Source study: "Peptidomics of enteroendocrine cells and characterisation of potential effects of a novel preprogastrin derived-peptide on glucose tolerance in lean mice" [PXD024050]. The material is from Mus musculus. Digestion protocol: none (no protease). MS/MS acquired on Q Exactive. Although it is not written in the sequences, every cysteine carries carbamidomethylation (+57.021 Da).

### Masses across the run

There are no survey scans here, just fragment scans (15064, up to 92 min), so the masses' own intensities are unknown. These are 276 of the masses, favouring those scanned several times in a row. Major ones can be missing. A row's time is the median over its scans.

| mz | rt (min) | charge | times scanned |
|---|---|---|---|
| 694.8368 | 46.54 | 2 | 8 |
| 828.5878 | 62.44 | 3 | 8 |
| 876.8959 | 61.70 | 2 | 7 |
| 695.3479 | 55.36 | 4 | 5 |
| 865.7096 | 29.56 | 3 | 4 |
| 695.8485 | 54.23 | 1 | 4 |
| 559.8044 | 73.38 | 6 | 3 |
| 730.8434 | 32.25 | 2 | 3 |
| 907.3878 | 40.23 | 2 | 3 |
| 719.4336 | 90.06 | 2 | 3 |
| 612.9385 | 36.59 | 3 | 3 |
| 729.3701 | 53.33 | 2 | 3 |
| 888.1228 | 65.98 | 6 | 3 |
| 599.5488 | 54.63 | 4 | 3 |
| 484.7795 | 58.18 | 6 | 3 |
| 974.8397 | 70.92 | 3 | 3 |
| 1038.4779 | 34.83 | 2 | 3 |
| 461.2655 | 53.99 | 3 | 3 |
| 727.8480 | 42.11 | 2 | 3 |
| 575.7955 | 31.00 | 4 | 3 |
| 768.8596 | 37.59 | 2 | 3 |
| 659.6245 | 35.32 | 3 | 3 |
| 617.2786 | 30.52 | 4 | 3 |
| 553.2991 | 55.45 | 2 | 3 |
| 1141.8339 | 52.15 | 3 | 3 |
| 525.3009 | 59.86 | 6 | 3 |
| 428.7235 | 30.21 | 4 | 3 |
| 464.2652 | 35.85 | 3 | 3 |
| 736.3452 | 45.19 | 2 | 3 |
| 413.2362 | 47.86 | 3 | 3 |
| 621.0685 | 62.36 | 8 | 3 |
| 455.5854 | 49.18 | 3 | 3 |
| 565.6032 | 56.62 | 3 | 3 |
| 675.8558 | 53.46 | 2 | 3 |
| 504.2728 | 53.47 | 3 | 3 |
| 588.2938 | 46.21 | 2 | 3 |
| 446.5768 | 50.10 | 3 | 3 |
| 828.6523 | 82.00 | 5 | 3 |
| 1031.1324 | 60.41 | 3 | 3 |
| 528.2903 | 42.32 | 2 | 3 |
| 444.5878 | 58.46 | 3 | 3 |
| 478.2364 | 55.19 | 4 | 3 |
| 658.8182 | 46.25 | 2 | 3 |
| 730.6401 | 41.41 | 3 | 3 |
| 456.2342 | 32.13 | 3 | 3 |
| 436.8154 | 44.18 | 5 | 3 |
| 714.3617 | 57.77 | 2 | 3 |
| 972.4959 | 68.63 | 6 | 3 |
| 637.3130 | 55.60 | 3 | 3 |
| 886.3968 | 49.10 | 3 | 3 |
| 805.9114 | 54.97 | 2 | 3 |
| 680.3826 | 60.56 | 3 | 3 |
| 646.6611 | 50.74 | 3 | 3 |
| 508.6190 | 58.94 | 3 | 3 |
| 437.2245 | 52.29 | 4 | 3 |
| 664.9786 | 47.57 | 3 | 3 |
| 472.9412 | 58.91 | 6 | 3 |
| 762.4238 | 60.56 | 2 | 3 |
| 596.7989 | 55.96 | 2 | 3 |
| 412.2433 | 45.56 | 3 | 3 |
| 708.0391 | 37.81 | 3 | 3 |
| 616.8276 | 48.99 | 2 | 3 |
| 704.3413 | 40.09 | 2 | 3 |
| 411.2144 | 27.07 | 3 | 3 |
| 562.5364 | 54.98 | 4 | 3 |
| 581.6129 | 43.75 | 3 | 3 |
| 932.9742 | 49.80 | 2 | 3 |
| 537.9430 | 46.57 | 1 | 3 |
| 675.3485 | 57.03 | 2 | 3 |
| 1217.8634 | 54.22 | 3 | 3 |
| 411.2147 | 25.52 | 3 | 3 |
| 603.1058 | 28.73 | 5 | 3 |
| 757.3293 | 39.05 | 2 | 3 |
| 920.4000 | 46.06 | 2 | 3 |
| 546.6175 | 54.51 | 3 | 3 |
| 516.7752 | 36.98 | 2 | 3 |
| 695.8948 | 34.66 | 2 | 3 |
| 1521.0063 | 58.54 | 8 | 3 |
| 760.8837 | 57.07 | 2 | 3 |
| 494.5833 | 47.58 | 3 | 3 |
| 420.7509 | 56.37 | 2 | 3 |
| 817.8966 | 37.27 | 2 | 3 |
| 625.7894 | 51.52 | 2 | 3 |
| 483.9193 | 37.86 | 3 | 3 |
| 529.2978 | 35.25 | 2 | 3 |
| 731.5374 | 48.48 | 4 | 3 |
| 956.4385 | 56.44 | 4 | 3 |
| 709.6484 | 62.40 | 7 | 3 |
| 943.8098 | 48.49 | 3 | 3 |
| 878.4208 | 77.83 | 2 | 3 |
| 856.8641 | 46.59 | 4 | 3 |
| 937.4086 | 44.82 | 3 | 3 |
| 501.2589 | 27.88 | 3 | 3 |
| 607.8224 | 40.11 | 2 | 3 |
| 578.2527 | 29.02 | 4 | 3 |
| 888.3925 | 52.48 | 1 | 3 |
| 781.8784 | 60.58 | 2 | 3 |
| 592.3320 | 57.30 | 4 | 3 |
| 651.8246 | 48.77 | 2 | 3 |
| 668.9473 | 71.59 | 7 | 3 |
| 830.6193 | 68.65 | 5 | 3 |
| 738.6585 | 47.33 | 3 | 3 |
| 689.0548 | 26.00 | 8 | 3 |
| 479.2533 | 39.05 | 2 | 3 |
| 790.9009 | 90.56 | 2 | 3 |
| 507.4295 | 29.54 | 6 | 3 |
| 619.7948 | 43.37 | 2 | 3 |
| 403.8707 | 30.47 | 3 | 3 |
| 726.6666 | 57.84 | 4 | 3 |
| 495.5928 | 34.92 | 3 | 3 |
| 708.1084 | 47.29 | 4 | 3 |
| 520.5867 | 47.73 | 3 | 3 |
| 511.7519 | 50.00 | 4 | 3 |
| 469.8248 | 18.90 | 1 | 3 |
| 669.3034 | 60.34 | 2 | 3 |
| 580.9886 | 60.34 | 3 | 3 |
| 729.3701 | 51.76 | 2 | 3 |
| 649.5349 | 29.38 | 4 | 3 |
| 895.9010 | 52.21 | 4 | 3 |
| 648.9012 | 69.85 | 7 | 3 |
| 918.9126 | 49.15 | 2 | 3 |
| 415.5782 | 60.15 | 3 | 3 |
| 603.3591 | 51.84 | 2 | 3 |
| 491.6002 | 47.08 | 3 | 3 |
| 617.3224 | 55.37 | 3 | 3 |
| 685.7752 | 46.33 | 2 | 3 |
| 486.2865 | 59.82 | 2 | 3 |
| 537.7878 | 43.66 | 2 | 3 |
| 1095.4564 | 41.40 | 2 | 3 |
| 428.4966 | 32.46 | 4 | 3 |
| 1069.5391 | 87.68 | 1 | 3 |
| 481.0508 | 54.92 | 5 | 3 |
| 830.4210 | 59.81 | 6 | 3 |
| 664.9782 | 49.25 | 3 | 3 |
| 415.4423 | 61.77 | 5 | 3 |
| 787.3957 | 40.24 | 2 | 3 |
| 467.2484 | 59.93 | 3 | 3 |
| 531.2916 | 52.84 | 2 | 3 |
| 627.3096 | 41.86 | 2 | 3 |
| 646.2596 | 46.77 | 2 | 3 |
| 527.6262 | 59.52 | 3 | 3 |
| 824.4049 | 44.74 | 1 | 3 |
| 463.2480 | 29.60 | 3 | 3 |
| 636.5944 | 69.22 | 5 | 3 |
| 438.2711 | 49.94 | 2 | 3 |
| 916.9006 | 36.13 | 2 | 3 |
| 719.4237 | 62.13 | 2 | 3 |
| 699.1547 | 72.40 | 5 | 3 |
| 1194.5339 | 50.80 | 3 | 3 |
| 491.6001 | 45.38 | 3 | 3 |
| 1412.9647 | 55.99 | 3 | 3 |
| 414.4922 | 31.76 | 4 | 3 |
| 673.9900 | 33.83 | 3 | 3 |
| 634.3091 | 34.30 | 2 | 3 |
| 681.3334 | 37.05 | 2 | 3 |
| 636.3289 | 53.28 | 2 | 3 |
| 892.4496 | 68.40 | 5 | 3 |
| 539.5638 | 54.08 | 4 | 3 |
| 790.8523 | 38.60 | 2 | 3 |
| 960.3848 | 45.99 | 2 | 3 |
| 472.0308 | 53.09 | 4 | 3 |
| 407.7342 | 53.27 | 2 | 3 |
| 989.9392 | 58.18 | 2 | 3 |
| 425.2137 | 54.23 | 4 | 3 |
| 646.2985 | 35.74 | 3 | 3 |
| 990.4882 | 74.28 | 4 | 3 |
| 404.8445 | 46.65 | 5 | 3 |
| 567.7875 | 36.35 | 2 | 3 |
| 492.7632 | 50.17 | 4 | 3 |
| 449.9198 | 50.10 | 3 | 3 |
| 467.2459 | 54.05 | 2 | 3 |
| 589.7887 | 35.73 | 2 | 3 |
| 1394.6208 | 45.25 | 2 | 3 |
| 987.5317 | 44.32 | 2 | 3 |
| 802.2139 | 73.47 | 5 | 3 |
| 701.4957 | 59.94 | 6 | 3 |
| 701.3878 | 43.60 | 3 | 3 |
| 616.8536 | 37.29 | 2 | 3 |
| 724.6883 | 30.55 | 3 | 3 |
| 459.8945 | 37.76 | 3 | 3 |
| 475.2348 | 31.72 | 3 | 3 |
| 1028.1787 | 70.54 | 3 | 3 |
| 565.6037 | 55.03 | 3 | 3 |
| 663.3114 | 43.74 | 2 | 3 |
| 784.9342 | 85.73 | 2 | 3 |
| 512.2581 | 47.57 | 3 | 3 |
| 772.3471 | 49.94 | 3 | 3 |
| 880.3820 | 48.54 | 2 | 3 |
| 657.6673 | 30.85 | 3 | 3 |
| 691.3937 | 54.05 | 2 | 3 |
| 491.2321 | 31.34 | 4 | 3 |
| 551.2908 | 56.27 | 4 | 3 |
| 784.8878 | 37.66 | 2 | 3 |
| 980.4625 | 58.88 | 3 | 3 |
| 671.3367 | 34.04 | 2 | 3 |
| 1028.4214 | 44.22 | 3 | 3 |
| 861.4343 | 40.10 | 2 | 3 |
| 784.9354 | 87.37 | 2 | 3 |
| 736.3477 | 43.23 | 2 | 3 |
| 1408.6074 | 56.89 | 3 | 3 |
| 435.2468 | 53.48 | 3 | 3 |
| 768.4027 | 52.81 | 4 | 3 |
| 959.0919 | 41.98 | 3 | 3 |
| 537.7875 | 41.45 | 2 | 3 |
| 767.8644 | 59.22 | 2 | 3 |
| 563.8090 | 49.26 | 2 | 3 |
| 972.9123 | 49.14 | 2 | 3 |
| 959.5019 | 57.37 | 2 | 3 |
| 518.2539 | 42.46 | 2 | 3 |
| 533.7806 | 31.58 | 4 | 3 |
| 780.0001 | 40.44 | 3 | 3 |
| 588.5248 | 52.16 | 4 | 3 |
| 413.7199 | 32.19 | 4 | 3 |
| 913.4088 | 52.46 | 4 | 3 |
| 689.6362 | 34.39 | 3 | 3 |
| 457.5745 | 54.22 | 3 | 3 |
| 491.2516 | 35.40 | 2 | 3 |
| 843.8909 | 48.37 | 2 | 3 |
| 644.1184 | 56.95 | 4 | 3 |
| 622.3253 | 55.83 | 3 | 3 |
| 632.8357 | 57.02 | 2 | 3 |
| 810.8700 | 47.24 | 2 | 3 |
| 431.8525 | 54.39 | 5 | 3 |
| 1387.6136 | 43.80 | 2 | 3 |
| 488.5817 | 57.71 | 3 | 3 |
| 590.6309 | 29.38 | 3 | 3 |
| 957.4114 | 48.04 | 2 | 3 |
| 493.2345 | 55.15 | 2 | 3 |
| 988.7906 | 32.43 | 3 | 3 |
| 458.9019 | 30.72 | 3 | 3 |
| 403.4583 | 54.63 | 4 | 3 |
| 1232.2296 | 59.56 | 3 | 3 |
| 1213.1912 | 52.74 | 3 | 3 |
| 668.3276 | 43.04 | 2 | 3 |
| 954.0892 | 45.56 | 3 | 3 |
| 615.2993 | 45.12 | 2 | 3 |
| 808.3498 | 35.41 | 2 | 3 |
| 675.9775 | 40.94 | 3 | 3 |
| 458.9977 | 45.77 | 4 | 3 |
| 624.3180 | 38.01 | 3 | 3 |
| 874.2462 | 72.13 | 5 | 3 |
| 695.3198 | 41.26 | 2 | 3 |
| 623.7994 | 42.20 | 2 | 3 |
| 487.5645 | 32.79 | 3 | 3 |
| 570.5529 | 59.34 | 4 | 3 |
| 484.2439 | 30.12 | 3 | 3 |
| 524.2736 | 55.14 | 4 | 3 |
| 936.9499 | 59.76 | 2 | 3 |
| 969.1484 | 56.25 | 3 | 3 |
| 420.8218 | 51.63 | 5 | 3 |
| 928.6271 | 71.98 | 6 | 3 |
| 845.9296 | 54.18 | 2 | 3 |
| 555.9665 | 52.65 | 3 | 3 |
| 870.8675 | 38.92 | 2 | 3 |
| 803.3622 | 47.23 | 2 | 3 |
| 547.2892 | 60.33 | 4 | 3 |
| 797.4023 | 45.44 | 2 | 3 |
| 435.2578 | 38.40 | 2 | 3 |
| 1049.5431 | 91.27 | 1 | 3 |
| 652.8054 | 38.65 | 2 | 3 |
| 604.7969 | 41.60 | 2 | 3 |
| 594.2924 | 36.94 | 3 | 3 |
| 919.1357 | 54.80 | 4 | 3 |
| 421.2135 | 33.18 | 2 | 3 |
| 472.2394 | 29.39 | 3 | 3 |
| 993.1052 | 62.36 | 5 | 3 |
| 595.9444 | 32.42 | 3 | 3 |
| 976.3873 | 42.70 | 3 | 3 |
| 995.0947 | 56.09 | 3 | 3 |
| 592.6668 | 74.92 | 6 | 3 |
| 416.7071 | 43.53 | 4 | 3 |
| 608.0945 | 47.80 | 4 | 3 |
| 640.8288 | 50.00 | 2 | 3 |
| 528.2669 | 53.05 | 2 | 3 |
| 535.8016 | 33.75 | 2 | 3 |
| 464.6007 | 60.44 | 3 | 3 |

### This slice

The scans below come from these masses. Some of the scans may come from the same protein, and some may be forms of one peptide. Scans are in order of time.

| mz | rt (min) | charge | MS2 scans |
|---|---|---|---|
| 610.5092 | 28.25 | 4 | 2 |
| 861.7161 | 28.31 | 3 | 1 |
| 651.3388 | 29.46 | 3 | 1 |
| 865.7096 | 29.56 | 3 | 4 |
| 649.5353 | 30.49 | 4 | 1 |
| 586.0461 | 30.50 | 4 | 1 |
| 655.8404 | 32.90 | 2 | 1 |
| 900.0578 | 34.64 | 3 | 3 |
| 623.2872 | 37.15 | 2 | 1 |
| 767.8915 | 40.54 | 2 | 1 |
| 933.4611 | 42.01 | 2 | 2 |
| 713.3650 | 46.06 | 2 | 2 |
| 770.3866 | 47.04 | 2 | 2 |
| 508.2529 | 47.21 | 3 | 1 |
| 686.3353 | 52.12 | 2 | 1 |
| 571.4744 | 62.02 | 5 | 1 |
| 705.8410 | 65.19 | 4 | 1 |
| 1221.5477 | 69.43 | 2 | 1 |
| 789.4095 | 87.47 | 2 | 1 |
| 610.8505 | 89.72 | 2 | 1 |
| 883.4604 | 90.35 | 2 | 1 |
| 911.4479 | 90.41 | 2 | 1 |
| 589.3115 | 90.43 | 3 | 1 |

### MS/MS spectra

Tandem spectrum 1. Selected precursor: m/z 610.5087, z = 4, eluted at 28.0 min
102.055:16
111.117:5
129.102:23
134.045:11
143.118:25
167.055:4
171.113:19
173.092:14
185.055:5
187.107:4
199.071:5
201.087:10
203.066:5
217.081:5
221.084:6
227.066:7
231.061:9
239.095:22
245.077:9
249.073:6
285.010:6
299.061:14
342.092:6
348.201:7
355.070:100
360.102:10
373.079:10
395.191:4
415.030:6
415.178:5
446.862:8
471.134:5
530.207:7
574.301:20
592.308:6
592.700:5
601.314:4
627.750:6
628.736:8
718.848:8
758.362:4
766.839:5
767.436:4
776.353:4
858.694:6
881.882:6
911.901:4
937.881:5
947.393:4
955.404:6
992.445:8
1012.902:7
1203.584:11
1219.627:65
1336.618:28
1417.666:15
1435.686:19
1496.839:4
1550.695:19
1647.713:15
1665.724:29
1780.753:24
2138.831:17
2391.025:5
Top candidate: VAEDDEDDDVDTKKQKTEEDD (prob. 99%)
Source protein: Prothymosin alpha (Ptma, P26350)
Assignments: 102.055 E immonium; 134.045 y1; 143.118 a2; 171.113 b2; 231.061 y2-H2O; 249.073 y2; 360.102 y3-H2O; 415.178 b4; 530.207 b5; 766.839 y13-H2O++; 881.882 y15-H2O++; 955.404 y16++; 992.445 y8; 1012.902 y17++; 1203.584 y10-H2O; 1336.618 y11; 1417.666 y12-H2O; 1435.686 y12; 1550.695 y13; 1647.713 y14-H2O; 1665.724 y14; 1780.753 y15

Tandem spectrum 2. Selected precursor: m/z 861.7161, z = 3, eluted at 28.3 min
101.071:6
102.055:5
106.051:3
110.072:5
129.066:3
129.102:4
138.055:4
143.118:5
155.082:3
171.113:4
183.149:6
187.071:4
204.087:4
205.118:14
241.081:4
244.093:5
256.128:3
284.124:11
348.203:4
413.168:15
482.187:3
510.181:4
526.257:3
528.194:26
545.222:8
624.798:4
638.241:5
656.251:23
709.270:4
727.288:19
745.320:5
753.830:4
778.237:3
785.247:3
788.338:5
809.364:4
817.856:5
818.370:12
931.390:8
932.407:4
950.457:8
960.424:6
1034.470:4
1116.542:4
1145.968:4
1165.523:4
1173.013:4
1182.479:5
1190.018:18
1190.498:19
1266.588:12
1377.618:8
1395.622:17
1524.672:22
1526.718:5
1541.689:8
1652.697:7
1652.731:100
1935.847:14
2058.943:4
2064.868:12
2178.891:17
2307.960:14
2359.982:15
Top candidate: PIHKTDEETNTEEQPGEEDQAVS (prob. 98%)
Source protein: Alpha-defensin 5 (Defa5, P28312)
Assignments: 101.071 Q immonium; 102.055 E immonium; 106.051 y1; 110.072 H immonium; 143.118 AV-CO internal; 155.082 PG internal; 171.113 AV internal; 183.149 a2; 187.071 GE internal; 205.118 y2; 244.093 DQ internal; 284.124 PGE internal; 348.203 b3; 526.257 b9++; 528.194 PGEED internal; 624.798 b11-H2O++; 656.251 PGEEDQ internal; 753.830 b13-H2O++; 817.856 b14-H2O++; 818.370 b14-NH3++; 931.390 y9; 950.457 b8; 1034.470 b9-NH3; 1145.968 b20-NH3++; 1165.523 b10; 1190.018 b21++; 1266.588 b11; 1377.618 b12-H2O; 1395.622 b12; 1524.672 b13; 1652.731 b14; 1935.847 b17; 2064.868 b18; 2307.960 b20

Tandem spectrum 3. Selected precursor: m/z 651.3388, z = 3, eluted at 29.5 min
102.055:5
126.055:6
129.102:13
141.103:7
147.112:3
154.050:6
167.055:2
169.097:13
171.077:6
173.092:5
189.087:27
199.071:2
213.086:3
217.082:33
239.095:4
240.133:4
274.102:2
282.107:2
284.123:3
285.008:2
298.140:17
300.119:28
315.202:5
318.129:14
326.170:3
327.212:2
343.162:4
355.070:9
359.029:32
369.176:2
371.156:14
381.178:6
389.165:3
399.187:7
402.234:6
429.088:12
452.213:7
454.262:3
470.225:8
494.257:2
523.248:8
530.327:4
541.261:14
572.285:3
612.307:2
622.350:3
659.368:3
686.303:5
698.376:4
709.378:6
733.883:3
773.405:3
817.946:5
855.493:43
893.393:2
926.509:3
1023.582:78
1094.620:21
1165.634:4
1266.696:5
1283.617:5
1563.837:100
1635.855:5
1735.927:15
Top candidate: SETAPAETAAPAPVEKSPAK (prob. 99%)
Source protein: Histone H1.5 (H1-5, P43276)
Assignments: 102.055 E immonium; 129.102 y1-H2O; 141.103 AP-CO internal; 147.112 y1; 169.097 AP internal; 173.092 TA internal; 189.087 a2; 199.071 b2-H2O; 217.082 b2; 240.133 APA internal; 298.140 PAE internal; 300.119 b3-H2O; 315.202 y3; 318.129 b3; 326.170 PVE internal; 369.176 APAE internal; 371.156 b4-H2O; 389.165 b4; 399.187 ETAP internal; 402.234 y4; 454.262 PVEK internal; 470.225 PAETA internal; 494.257 PAPVE internal; 530.327 y5; 541.261 PAETAA internal; 659.368 y6; 686.303 b7; 698.376 y14++; 817.946 y17++; 855.493 y8; 1023.582 y10; 1094.620 y11; 1266.696 y13; 1563.837 y16; 1735.927 y18

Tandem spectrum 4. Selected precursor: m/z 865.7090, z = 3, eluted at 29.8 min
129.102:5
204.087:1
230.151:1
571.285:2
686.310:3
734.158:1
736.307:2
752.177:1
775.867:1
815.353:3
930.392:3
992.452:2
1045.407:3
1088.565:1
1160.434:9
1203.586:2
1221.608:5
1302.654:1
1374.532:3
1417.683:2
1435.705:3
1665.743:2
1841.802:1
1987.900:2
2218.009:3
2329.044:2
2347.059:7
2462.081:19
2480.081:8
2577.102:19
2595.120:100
Relative to scan 1, this peptide measures about 156.10 Da heavier. Shared peaks include scan 1's y8, y12 and y14. Shifted by that mass: scan 1's b4 to 571.285 (b5 here), b5 to 686.310 (b6 here).
Top candidate: RVAEDDEDDDVDTKKQKTEEDD (prob. 99%)
Source protein: Prothymosin alpha (Ptma, P26350)
Assignments: 571.285 b5; 686.310 b6; 736.307 y6; 775.867 y13++; 815.353 b7; 992.452 y8; 1045.407 b9; 1160.434 b10; 1203.586 y10-H2O; 1221.608 y10; 1374.532 b12; 1417.683 y12-H2O; 1435.705 y12; 1665.743 y14; 1841.802 b16-H2O; 2218.009 b19; 2329.044 b20-H2O; 2347.059 b20; 2462.081 b21; 2595.120 precursor

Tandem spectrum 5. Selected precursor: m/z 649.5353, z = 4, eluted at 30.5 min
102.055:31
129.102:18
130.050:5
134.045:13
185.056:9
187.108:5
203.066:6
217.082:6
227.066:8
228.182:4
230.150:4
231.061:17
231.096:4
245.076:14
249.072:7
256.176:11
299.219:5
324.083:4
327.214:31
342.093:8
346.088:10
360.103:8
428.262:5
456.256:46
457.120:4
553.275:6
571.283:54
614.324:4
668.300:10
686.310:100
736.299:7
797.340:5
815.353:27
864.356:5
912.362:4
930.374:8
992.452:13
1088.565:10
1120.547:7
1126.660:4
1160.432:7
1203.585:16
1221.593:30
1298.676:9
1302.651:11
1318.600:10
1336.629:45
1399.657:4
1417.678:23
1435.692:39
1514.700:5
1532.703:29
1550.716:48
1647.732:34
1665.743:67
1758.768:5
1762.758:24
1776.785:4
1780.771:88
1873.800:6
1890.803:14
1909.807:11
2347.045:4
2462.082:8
Same neutral mass as scan 4, at another charge. Shared peaks include that scan's b10, b20, b21, y6, y8, y10, y12 and y14.
Top candidate: RVAEDDEDDDVDTKKQKTEEDD (prob. 99%)
Source protein: Prothymosin alpha (Ptma, P26350)
Assignments: 102.055 E immonium; 134.045 y1; 217.082 DT internal; 227.066 ED-H2O internal; 228.182 a2; 230.150 TK internal; 231.061 y2-H2O; 231.096 TE internal; 245.076 ED internal; 249.072 y2; 256.176 b2; 299.219 a3; 327.214 b3; 346.088 DDD internal; 360.103 y3-H2O; 428.262 a4; 456.256 b4; 553.275 b5-H2O; 571.283 b5; 668.300 b6-H2O; 686.310 b6; 736.299 y6; 797.340 b7-H2O; 815.353 b7; 864.356 y7; 912.362 b8-H2O; 930.374 b8; 992.452 y8; 1120.547 y9; 1160.432 b10; 1203.585 y10-H2O; 1221.593 y10; 1318.600 y11-H2O; 1336.629 y11; 1417.678 y12-H2O; 1435.692 y12; 1532.703 y13-H2O; 1550.716 y13; 1647.732 y14-H2O; 1665.743 y14; 1762.758 y15-H2O; 1780.771 y15; 1909.807 y16; 2347.045 b20; 2462.082 b21

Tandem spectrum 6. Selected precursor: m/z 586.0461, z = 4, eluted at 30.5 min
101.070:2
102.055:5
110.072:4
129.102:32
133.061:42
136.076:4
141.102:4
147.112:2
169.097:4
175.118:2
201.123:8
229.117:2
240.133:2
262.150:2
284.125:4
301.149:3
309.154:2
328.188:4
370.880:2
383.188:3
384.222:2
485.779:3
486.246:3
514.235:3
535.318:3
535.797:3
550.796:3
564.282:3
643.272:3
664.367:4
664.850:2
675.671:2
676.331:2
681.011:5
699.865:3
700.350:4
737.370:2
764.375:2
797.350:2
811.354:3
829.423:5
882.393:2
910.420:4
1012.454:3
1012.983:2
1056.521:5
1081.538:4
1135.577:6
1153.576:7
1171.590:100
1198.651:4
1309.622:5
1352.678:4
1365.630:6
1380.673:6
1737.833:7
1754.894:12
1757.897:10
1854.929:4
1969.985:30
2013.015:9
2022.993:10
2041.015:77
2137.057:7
Top candidate: DLKEKKEVVEEAENGRDAPAN (prob. 99%)
Source protein: Prothymosin alpha (Ptma, P26350)
Assignments: 102.055 E immonium; 133.061 y1; 141.102 AP-CO internal; 169.097 AP internal; 201.123 a2; 229.117 b2; 240.133 APA internal; 284.125 y3-NH3; 301.149 y3; 328.188 EVV internal; 485.779 b8++; 486.246 b4; 535.318 b9++; 664.367 b11++; 681.011 b18+++; 699.865 b12++; 700.350 y7; 797.350 y8-NH3; 1198.651 b10; 1854.929 b16; 1969.985 b17; 2013.015 a18; 2022.993 b18-H2O; 2041.015 b18

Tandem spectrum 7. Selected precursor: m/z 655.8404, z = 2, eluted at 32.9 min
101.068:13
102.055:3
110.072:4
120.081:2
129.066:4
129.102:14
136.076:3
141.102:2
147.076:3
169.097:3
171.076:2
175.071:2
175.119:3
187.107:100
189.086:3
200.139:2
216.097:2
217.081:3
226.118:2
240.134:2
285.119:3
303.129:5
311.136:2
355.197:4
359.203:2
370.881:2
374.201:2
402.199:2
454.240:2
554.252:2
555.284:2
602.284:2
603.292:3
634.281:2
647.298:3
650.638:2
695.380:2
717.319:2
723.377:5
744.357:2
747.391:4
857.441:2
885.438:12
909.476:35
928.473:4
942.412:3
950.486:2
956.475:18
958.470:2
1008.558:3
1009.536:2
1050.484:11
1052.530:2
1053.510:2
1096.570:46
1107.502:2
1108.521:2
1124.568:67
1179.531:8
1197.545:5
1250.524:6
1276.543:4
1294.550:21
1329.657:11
Top candidate: SSQVPRTEAPAPA (prob. 99%)
Source protein: PDZ and LIM domain protein 7 (Pdlim7, Q3TJD7)
Assignments: 102.055 E immonium; 147.076 a2; 169.097 y2-H2O; 175.071 b2; 187.107 y2; 216.097 SQ internal; 240.134 y3-H2O; 285.119 b3-H2O; 303.129 b3; 355.197 y4; 374.201 a4; 402.199 b4; 555.284 y6; 857.441 a8; 885.438 b8; 909.476 y9; 956.475 b9; 1008.558 y10; 1096.570 a11; 1124.568 b11

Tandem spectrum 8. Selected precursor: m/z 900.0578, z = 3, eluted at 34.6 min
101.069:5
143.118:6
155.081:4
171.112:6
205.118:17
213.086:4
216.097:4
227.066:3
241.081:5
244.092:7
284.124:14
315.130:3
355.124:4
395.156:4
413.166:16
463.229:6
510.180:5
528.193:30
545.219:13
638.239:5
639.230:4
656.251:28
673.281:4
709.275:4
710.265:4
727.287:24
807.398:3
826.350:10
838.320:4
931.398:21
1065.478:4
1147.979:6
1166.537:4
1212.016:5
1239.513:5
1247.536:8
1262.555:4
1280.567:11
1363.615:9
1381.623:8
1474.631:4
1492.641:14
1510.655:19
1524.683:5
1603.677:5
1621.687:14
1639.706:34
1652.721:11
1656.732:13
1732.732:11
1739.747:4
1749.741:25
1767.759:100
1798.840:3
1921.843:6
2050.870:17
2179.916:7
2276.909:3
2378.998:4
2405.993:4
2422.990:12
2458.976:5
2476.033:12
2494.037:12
Compared with scan 2, the neutral mass is about 115.03 Da heavier. The peaks in common include scan 2's y2 and y9. Moved by the same mass: scan 2's b3 to 463.229 (b4 here), b8 to 1065.478 (b9 here), b10 to 1280.567 (b11 here), b11 to 1381.623 (b12 here), b12 to 1510.655 (b13 here).
Top candidate: DPIHKTDEETNTEEQPGEEDQAVS (prob. 99%)
Source protein: Alpha-defensin 5 (Defa5, P28312)
Assignments: 143.118 AV-CO internal; 155.081 PG internal; 171.112 AV internal; 205.118 y2; 213.086 b2; 216.097 TN internal; 244.092 DQ internal; 284.124 PGE internal; 315.130 DQA internal; 413.166 PGEE internal; 463.229 b4; 528.193 PGEED internal; 656.251 PGEEDQ internal; 807.398 b7; 931.398 y9; 1065.478 b9; 1147.979 b20++; 1166.537 b10; 1212.016 b21++; 1247.536 b22++; 1262.555 b11-H2O; 1280.567 b11; 1363.615 b12-H2O; 1381.623 b12; 1492.641 b13-H2O; 1510.655 b13; 1621.687 b14-H2O; 1639.706 b14; 1749.741 b15-H2O; 1767.759 b15; 1921.843 b17; 2050.870 b18; 2179.916 b19; 2276.909 b20-H2O; 2405.993 b21-NH3; 2422.990 b21; 2476.033 b22-H2O; 2494.037 b22

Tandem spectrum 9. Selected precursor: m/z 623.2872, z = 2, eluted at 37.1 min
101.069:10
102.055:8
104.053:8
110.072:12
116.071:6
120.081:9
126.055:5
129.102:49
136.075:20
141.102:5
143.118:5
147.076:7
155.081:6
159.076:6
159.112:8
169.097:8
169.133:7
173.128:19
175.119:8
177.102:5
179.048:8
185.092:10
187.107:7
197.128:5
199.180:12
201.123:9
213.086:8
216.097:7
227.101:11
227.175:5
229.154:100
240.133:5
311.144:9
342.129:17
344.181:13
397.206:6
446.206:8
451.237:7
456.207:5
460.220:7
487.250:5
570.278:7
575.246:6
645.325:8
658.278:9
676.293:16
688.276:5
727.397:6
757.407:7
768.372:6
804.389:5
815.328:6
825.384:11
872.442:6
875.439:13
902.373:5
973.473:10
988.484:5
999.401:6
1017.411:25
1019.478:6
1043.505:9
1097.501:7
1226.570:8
Top candidate: MAKEDTPEDPL (prob. 99%)
Source protein: Dehydrogenase/reductase SDR family member 1 (Dhrs1, Q99L04)
Assignments: 102.055 E immonium; 104.053 M immonium; 229.154 y2; 342.129 PED internal; 344.181 y3; 460.220 b4; 570.278 y5; 575.246 b5; 658.278 b6-H2O; 676.293 b6; 999.401 b9-H2O; 1017.411 b9; 1097.501 y10-NH3

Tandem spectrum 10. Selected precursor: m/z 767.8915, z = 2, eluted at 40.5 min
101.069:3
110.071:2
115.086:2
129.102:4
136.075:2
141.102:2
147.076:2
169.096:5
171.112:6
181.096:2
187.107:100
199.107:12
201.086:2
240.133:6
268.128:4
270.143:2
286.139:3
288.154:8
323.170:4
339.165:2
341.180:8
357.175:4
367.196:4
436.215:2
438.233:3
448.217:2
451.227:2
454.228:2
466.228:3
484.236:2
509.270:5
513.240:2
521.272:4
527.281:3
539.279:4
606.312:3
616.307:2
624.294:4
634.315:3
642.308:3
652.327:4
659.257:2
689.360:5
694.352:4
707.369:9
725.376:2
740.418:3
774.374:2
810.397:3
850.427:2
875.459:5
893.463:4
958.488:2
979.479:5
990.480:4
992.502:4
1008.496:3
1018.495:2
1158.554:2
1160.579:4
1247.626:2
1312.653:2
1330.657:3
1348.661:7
Top candidate: SAPTPSTPAPTPAATPA (prob. 90%)
Source protein: Eukaryotic translation initiation factor 3 subunit F (Eif3f, Q9DCH4)
Assignments: 169.096 y2-H2O; 171.112 PT-CO internal; 181.096 PT-H2O internal; 187.107 y2; 199.107 PT internal; 240.133 PAA internal; 268.128 TPS-H2O internal; 270.143 y3-H2O; 286.139 TPS internal; 288.154 y3; 339.165 b4-H2O; 341.180 y4-H2O; 357.175 b4; 367.196 APTP internal; 436.215 b5-H2O; 438.233 PTPAA internal; 454.228 b5; 484.236 PTPST internal; 509.270 y6-H2O; 527.281 y6; 539.279 PTPAAT internal; 624.294 b7-H2O; 642.308 b7; 707.369 y8-H2O; 725.376 y8; 810.397 b9; 875.459 y10-H2O; 893.463 y10; 990.480 b11-H2O; 1008.496 b11; 1160.579 y13-H2O; 1247.626 b14; 1330.657 b15-H2O; 1348.661 b15

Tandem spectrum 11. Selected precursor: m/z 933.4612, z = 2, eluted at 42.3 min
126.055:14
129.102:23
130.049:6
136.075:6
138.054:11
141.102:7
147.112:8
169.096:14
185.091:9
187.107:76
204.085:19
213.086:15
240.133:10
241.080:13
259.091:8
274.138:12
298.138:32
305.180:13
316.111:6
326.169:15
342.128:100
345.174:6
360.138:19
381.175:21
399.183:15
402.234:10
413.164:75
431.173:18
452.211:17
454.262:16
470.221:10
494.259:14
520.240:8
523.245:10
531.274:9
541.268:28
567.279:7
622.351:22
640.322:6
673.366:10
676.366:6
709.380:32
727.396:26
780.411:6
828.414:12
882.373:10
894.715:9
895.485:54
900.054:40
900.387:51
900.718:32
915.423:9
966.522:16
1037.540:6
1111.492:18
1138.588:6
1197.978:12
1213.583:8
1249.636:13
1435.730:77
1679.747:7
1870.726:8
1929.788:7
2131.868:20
Top candidate: (ac)-SETAPAETAAPAPVEKSPA (prob. 99%)
Source protein: Histone H1.5 (H1-5, P43276)
Assignments: 130.049 b1; 169.096 y2-H2O; 185.091 SP internal; 187.107 y2; 240.133 APA internal; 241.080 b2-H2O; 259.091 b2; 274.138 y3; 298.138 PAE internal; 326.169 PVE internal; 342.128 b3-H2O; 345.174 EKS internal; 360.138 b3; 399.183 ETAP internal; 402.234 y4; 413.164 b4-H2O; 431.173 b4; 454.262 PVEK internal; 470.221 PAETA internal; 494.259 PAPVE internal; 531.274 y5; 622.351 PAPVEK internal; 709.380 y7-H2O; 727.396 y7; 780.411 y8-H2O; 882.373 b9-H2O; 895.485 y9; 900.387 b9; 966.522 y10; 1037.540 y11; 1138.588 y12; 1249.636 y13-H2O; 1435.730 y15

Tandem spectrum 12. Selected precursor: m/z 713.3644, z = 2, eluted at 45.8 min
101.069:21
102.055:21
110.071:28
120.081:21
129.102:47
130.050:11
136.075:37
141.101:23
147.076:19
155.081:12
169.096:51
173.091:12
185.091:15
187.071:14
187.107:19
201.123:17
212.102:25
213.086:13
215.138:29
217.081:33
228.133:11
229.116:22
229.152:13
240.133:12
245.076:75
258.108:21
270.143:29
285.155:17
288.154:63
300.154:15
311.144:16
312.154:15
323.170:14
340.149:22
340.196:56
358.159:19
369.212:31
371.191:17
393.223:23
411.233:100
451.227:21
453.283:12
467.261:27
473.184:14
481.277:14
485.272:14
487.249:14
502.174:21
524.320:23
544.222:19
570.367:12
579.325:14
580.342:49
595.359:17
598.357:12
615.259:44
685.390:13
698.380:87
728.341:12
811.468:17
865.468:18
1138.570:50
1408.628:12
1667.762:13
Top candidate: DEIDAALPNKAPAT (prob. 99%)
Source protein: Cytochrome P450 3A13 (Cyp3a13, Q64464)
Assignments: 102.055 y1-H2O; 173.091 y2-H2O; 217.081 a2; 240.133 APA internal; 245.076 b2; 258.108 DAA internal; 270.143 y3-H2O; 288.154 y3; 300.154 IDA internal; 340.149 b3-H2O; 340.196 PNK internal; 358.159 b3; 371.191 IDAA internal; 411.233 PNKA internal; 453.283 LPNK internal; 473.184 b4; 544.222 b5; 579.325 PNKAPA internal; 615.259 b6; 698.380 y7; 728.341 b7; 811.468 y8; 865.468 y9-NH3; 1138.570 b11

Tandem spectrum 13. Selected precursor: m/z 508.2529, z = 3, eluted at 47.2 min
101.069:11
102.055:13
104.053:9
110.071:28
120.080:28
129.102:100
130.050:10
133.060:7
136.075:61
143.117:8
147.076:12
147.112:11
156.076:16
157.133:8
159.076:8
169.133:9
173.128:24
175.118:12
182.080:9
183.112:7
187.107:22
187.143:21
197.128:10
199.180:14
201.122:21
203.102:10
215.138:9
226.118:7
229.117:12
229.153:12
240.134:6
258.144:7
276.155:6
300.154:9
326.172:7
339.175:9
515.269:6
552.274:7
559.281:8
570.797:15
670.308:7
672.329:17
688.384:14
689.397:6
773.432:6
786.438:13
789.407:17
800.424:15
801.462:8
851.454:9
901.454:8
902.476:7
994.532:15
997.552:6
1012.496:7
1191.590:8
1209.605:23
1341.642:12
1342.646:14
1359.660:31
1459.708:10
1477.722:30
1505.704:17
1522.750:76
Top candidate: KEHVEEISELFY (prob. 50%) / TVATNNAKM(ox)EDTLV (prob. 15%)
Source protein: RuvB-like 1 (Ruvbl1, P60122), if the peptide is right
Assignments (top candidate): 102.055 E immonium; 110.071 H immonium; 120.080 F immonium; 136.075 Y immonium; 182.080 y1; 240.134 b2-H2O; 258.144 b2; 1341.642 b11; 1342.646 b11 13C; 1522.750 precursor

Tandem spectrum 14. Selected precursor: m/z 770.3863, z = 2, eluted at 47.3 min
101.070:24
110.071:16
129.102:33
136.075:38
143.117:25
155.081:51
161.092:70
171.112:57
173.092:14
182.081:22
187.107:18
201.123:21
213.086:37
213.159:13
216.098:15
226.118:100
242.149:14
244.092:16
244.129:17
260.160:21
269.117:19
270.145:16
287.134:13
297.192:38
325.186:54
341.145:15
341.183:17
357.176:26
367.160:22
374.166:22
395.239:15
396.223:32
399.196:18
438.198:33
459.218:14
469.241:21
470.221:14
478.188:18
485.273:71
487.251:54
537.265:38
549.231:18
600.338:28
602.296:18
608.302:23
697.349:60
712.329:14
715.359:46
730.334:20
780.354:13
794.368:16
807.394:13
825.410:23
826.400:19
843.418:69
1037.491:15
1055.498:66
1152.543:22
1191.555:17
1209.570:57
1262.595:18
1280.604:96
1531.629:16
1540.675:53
Top candidate: ISSAQLDQPDPGAVAA (prob. 99%)
Source protein: Triokinase/FMN cyclase (Tkfc, Q8VC30)
Assignments: 101.070 Q immonium; 143.117 AV-CO internal; 155.081 PG internal; 161.092 y2; 171.112 AV internal; 201.123 b2; 213.086 PD internal; 216.098 DQ-CO internal; 226.118 QP internal; 242.149 y3-H2O; 244.092 DQ internal; 260.160 y3; 270.145 b3-H2O; 287.134 SAQ internal; 325.186 PGAV internal; 341.145 DQP internal; 341.183 b4-H2O; 357.176 QLD internal; 367.160 PDPG internal; 374.166 SSAQ internal; 396.223 PGAVA internal; 438.198 QPDP internal; 469.241 b5-H2O; 470.221 b5-NH3; 485.273 y6; 487.251 b5; 537.265 PDPGAV internal; 600.338 b6; 697.349 y8; 715.359 b7; 807.394 y9-H2O; 825.410 y9; 843.418 b8; 1037.491 b10-H2O; 1055.498 b10; 1152.543 b11; 1191.555 b12-H2O; 1209.570 b12; 1262.595 b13-H2O; 1280.604 b13

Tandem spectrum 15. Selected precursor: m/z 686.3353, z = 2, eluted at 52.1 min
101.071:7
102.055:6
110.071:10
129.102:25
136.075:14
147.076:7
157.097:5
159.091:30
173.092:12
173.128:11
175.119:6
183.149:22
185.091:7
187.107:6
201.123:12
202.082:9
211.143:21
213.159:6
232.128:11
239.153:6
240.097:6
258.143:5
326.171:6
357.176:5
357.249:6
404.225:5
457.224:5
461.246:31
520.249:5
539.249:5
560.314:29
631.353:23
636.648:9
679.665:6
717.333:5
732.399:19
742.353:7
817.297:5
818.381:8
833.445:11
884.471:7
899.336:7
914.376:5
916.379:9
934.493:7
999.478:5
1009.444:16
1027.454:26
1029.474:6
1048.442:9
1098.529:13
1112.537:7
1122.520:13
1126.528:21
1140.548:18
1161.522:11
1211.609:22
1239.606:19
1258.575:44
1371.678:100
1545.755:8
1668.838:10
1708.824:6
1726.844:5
Top candidate: LPLDDDDDKIVGG (prob. 98%)
Source protein: trypsin (Prss3b, Q9CPN9)
Assignments: 183.149 a2; 211.143 b2; 232.128 y3; 326.171 PLD internal; 818.381 y8; 916.379 y9-NH3; 1009.444 b9-H2O; 1027.454 b9; 1048.442 y10; 1122.520 b10-H2O; 1161.522 y11; 1211.609 a11; 1239.606 b11; 1258.575 y12

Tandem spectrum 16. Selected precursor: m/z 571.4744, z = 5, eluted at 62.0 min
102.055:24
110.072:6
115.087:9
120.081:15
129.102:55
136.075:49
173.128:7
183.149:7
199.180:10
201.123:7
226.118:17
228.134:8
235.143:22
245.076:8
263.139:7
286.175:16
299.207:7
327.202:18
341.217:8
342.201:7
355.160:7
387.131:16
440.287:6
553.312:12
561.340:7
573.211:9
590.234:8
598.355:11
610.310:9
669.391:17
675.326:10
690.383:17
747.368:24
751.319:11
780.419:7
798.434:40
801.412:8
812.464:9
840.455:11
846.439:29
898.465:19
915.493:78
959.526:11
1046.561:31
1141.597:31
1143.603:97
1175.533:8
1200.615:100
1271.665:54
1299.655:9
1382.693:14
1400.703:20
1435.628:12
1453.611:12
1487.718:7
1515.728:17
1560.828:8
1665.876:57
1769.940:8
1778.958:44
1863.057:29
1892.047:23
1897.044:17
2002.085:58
Top candidate: QQM(ox)WISKQEYDEAGPSIVHRKCF (prob. 99%)
Source protein: Actin, aortic smooth muscle (Acta2, P62737) (or a close relative)
Assignments: 102.055 E immonium; 110.072 H immonium; 120.081 F immonium; 136.075 Y immonium; 226.118 AGP internal; 355.160 EAGP internal; 387.131 b3-NH3; 573.211 b4-NH3; 590.234 b4; 610.310 y4; 747.368 y5; 846.439 y6; 959.526 y7; 1046.561 y8; 1143.603 y9; 1175.533 b9; 1200.615 y10; 1271.665 y11; 1382.693 y12-H2O; 1400.703 y12; 1435.628 b11-H2O; 1453.611 b11; 1515.728 y13
Looks chimeric with: KINLEAEPQEFKPIG/3 at m/z 571.64, with 286.175 y3; 561.340 y5; 598.355 b5; 669.391 b6; 690.383 y6; 798.434 b7; 915.493 y8; 1299.655 b11

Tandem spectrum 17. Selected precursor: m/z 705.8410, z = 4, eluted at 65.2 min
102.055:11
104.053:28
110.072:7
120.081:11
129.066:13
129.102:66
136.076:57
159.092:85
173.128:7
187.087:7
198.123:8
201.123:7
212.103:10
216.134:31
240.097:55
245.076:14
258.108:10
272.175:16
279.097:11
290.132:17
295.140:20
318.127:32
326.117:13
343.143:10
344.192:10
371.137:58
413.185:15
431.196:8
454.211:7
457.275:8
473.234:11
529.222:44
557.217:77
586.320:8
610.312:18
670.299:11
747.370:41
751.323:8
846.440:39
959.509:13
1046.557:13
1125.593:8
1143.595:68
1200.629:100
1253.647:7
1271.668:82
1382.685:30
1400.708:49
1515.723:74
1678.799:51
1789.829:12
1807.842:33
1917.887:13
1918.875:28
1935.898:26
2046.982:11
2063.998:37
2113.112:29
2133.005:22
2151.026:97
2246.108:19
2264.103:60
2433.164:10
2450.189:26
Against scan 16, this peptide measures about 33.00 Da lighter. Shared peaks include that scan's y4, y5, y6, y8, y10, y11, y12 and y13.
Top candidate: (pyro)-QQMWISKQEYDEAGPSIVHRKCF (prob. 90%)
Source protein: Actin, aortic smooth muscle (Acta2, P62737) (or a close relative)
Assignments: 102.055 E immonium; 104.053 M immonium; 110.072 H immonium; 120.081 F immonium; 129.066 AG internal; 136.076 Y immonium; 159.092 W immonium; 173.128 IS-CO internal; 198.123 SK-H2O internal; 201.123 IS internal; 212.103 a2; 216.134 SK internal; 240.097 b2; 245.076 DE internal; 258.108 QE internal; 279.097 YD internal; 290.132 MW-CO internal; 318.127 MW internal; 326.117 y2; 343.143 a3; 344.192 SKQ internal; 371.137 b3; 454.211 y3; 457.275 ISKQ internal; 473.234 SKQE internal; 529.222 a4; 557.217 b4; 610.312 y4; 670.299 b5; 747.370 y5; 846.440 y6; 1046.557 y8; 1125.593 y9-H2O; 1200.629 y10; 1253.647 y11-H2O; 1271.668 y11; 1400.708 y12; 1515.723 y13; 1678.799 y14; 1789.829 y15-H2O; 1807.842 y15; 1917.887 y16-H2O; 1918.875 y16-NH3; 1935.898 y16; 2046.982 y17-NH3; 2063.998 y17; 2133.005 y18-H2O; 2151.026 y18; 2246.108 y19-H2O; 2264.103 y19; 2433.164 y20-NH3; 2450.189 y20

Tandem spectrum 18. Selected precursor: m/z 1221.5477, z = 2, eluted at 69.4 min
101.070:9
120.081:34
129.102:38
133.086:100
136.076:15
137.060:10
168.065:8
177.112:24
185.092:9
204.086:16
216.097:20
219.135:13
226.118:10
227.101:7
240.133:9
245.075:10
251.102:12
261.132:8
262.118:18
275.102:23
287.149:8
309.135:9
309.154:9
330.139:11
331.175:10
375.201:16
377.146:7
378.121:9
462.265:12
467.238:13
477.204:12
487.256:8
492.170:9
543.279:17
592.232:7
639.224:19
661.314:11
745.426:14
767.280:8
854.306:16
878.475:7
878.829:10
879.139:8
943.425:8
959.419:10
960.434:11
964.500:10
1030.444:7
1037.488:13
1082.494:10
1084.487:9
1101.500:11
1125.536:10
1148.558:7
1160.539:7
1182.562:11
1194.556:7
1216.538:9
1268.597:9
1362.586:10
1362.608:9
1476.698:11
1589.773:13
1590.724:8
Top candidate: ACEKNENLAANFLLSQNFDDE (prob. 90%)
Source protein: UV excision repair protein RAD23 homolog A (Rad23a, P54726)
Assignments: 101.070 Q immonium; 120.081 F immonium; 245.075 y2-H2O; 378.121 y3; 639.224 y5; 767.280 y6; 854.306 y7; 959.419 b8; 1030.444 b9; 1084.487 b10-NH3; 1101.500 b10; 1362.608 b12

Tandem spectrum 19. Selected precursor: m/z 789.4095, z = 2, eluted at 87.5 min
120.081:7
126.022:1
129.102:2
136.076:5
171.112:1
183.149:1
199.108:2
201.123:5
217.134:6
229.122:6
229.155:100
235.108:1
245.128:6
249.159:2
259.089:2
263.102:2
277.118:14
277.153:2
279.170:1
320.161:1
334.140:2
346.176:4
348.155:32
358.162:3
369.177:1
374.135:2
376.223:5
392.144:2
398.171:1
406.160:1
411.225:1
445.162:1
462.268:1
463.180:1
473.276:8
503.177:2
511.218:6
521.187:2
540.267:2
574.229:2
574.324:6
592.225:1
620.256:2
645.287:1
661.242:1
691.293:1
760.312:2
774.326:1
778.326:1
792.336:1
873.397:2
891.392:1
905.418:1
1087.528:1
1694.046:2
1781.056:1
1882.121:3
Top candidate: VEEFDASLLTPFPL (prob. 99%)
Source protein: Glutathione S-transferase A1 (Gsta1, P13745)
Assignments: 120.081 F immonium; 171.112 TP-CO internal; 199.108 TP internal; 201.123 a2; 217.134 PF-CO internal; 229.122 b2; 229.155 y2; 235.108 FD-CO internal; 245.128 PF internal; 263.102 FD internal; 277.118 EF internal; 334.140 FDA internal; 346.176 TPF internal; 358.162 b3; 374.135 EFD-H2O internal; 376.223 y3; 392.144 EFD internal; 406.160 EEF internal; 463.180 EFDA internal; 473.276 y4; 521.187 EEFD internal; 574.324 y5; 620.256 b5; 691.293 b6; 760.312 b7-H2O; 778.326 b7; 873.397 b8-H2O; 1087.528 b10-H2O

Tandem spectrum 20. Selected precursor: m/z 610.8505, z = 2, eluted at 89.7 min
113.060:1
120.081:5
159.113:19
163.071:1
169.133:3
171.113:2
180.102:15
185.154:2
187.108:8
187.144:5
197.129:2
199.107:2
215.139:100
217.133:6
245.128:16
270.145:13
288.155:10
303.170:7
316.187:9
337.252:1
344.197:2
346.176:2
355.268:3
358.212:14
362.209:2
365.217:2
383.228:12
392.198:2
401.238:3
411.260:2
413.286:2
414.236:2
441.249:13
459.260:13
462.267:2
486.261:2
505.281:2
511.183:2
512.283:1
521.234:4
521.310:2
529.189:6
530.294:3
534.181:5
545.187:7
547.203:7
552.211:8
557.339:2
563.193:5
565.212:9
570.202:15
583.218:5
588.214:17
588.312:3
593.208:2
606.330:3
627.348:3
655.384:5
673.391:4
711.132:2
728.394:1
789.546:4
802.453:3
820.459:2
Top candidate: SVTLFPFLTPV (prob. 99%)
Source protein: Cytochrome P450 3A13 (Cyp3a13, Q64464)
Assignments: 120.081 F immonium; 159.113 a2; 171.113 TP-CO internal; 187.108 b2; 197.129 y2-H2O; 199.107 TP internal; 215.139 y2; 217.133 FP-CO internal; 245.128 FP internal; 270.145 b3-H2O; 288.155 b3; 316.187 y3; 344.197 TLF-H2O internal; 358.212 LFP internal; 362.209 TLF internal; 383.228 b4-H2O; 392.198 FPF internal; 401.238 b4; 411.260 y4-H2O; 459.260 TLFP internal; 505.281 LFPF internal; 530.294 b5-H2O; 627.348 b6-H2O; 655.384 y6-H2O; 673.391 y6; 802.453 y7-H2O; 820.459 y7

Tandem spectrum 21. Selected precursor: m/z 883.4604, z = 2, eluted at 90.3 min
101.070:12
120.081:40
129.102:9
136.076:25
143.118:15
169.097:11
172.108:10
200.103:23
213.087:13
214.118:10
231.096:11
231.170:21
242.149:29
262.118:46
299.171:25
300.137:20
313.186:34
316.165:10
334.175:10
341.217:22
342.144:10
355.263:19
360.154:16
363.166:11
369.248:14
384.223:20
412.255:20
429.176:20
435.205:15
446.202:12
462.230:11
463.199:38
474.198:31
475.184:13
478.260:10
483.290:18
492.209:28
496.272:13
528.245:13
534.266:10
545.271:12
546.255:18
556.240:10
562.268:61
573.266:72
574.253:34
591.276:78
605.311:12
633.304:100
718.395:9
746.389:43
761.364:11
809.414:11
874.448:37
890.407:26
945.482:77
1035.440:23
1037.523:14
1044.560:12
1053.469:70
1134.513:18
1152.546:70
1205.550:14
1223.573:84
Top candidate: ETFNVPAMYVAIQAVL (prob. 99%)
Source protein: Actin, aortic smooth muscle (Acta2, P62737) (or a close relative)
Assignments: 101.070 Q immonium; 120.081 F immonium; 136.076 Y immonium; 169.097 PA internal; 172.108 QA-CO internal; 200.103 QA internal; 213.087 b2-H2O; 214.118 NV internal; 231.096 b2; 231.170 y2; 242.149 IQ internal; 262.118 FN internal; 299.171 QAV internal; 300.137 PAM internal; 313.186 AIQ internal; 334.175 YVA internal; 360.154 b3-H2O; 363.166 TFN internal; 384.223 AIQA internal; 412.255 y4-H2O; 462.230 TFNV internal; 463.199 PAMY internal; 474.198 b4-H2O; 475.184 b4-NH3; 492.209 b4; 562.268 PAMYV internal; 573.266 b5-H2O; 574.253 b5-NH3; 591.276 b5; 633.304 PAMYVA internal; 874.448 precursor-H2O++; 890.407 b8; 1053.469 b9; 1152.546 b10; 1223.573 b11

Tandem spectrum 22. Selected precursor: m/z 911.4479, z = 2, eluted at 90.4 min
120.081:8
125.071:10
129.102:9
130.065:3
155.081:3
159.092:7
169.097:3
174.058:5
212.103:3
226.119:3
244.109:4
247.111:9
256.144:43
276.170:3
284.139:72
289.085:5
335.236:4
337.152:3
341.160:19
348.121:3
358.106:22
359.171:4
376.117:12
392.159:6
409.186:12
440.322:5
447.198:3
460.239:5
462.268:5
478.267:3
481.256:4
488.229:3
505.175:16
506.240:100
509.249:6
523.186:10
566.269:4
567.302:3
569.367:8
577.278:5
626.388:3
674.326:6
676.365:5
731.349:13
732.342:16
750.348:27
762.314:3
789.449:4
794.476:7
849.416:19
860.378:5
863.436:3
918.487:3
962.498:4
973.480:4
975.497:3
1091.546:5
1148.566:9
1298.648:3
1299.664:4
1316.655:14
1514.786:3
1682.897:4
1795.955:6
Top candidate: (ac)-MDSFKVVLEGPAPWGF (prob. 99%)
Source protein: PDZ and LIM domain protein 7 (Pdlim7, Q3TJD7)
Assignments: 120.081 F immonium; 155.081 GP internal; 159.092 W immonium; 169.097 PA internal; 174.058 b1; 226.119 GPA internal; 244.109 WG internal; 256.144 PW-CO internal; 276.170 FK internal; 284.139 PW internal; 289.085 b2; 341.160 PWG internal; 348.121 a3; 358.106 b3-H2O; 376.117 b3; 409.186 y3; 440.322 KVVL internal; 462.268 SFKV internal; 488.229 y4-H2O; 505.175 b4-H2O; 506.240 y4; 509.249 PAPWG internal; 523.186 b4; 566.269 b10-NH3++; 577.278 y5; 674.326 y6; 731.349 y7; 732.342 b6-H2O; 750.348 b6; 849.416 b7; 962.498 b8; 973.480 y9; 1091.546 b9; 1148.566 b10; 1298.648 b12-H2O; 1316.655 b12

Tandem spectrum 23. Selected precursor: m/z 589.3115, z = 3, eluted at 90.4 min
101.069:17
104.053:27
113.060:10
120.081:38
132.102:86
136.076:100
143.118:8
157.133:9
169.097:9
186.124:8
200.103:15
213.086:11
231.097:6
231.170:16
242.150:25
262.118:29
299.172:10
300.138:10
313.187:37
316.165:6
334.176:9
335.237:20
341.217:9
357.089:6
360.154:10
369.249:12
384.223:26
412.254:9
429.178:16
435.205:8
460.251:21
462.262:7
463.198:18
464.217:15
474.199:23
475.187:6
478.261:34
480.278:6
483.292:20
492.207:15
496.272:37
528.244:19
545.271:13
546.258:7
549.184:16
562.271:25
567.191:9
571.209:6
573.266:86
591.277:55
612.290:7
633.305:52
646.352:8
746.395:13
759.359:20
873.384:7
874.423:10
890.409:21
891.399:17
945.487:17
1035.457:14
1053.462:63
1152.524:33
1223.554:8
The same neutral mass as scan 21, in a different charge state and at about the same time. Recurring here: that scan's b2, b4, b5, b8, b9, b10, b11 and y2.
Top candidate: ETFNVPAMYVAIQAVL (prob. 99%)
Source protein: Actin, aortic smooth muscle (Acta2, P62737) (or a close relative)
Assignments: 101.069 Q immonium; 104.053 M immonium; 120.081 F immonium; 132.102 y1; 136.076 Y immonium; 169.097 PA internal; 200.103 QA internal; 213.086 b2-H2O; 231.097 b2; 231.170 y2; 242.150 IQ internal; 262.118 FN internal; 299.172 QAV internal; 300.138 PAM internal; 313.187 AIQ internal; 334.176 YVA internal; 360.154 b3-H2O; 384.223 AIQA internal; 412.254 y4-H2O; 463.198 PAMY internal; 474.199 b4-H2O; 475.187 b4-NH3; 492.207 b4; 562.271 PAMYV internal; 573.266 b5-H2O; 591.277 b5; 633.305 PAMYVA internal; 759.359 b7; 873.384 b8-NH3; 890.409 b8; 1035.457 b9-H2O; 1053.462 b9; 1152.524 b10; 1223.554 b11

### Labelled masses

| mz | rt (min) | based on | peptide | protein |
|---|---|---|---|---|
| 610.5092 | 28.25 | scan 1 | VAEDDEDDDVDTKKQKTEEDD | Ptma |
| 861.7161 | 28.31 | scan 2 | PIHKTDEETNTEEQPGEEDQAVS | Defa5 |
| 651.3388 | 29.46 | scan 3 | SETAPAETAAPAPVEKSPAK | H1-5 |
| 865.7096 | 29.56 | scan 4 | RVAEDDEDDDVDTKKQKTEEDD | Ptma |
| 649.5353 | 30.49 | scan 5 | RVAEDDEDDDVDTKKQKTEEDD | Ptma |
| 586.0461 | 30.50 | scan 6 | DLKEKKEVVEEAENGRDAPAN | Ptma |
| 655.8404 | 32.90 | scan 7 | SSQVPRTEAPAPA | Pdlim7 |
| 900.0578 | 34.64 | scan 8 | DPIHKTDEETNTEEQPGEEDQAVS | Defa5 |
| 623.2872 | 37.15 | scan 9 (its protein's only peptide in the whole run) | MAKEDTPEDPL | Dhrs1 (rests on one peptide) |
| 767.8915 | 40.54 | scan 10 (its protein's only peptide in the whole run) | SAPTPSTPAPTPAATPA | Eif3f (rests on one peptide) |
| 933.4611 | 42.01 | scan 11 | (ac)-SETAPAETAAPAPVEKSPA | H1-5 |
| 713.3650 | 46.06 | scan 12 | DEIDAALPNKAPAT | Cyp3a13 |
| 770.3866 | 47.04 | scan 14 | ISSAQLDQPDPGAVAA | Tkfc |
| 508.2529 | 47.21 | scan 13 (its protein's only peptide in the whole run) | KEHVEEISELFY (uncertain) | Ruvbl1, if the peptide is right (rests on one peptide) |
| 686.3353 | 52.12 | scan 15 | LPLDDDDDKIVGG | Prss3b |
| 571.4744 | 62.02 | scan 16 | QQM(ox)WISKQEYDEAGPSIVHRKCF | Acta2 (or a close relative) |
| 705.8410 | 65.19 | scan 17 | (pyro)-QQMWISKQEYDEAGPSIVHRKCF | Acta2 (or a close relative) |
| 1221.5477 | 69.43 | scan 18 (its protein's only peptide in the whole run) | ACEKNENLAANFLLSQNFDDE | Rad23a (rests on one peptide) |
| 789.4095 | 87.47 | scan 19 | VEEFDASLLTPFPL | Gsta1 |
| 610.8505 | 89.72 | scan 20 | SVTLFPFLTPV | Cyp3a13 |
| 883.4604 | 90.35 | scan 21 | ETFNVPAMYVAIQAVL | Acta2 (or a close relative) |
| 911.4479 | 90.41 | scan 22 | (ac)-MDSFKVVLEGPAPWGF | Pdlim7 |
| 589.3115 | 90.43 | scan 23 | ETFNVPAMYVAIQAVL | Acta2 (or a close relative) |

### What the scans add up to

- Scans 1, 4, 5 and 6: 3 peptides of Prothymosin alpha (Ptma, P26350). These scans cover residues 16-36 and 90-111 of its 111 residues.
- Scans 2 and 8: 2 peptides of Alpha-defensin 5 (Defa5, P28312). These scans cover residues 20-43 of its 93 residues.
- Scans 3 and 11: 2 peptides of Histone H1.5 (H1-5, P43276). These scans cover residues 2-21 of its 223 residues.
- Scans 7 and 22: 2 peptides of PDZ and LIM domain protein 7 (Pdlim7, Q3TJD7). These scans cover residues 1-16 and 190-202 of its 457 residues.
- Scans 12 and 20: 2 peptides of Cytochrome P450 3A13 (Cyp3a13, Q64464). These scans cover residues 222-232 and 333-346 of its 503 residues.
- Scans 16, 17, 21 and 23: 2 peptides of Actin, aortic smooth muscle (Acta2, P62737). These scans cover residues 127-142 and 355-377 of its 377 residues. Each could also come from a close relative.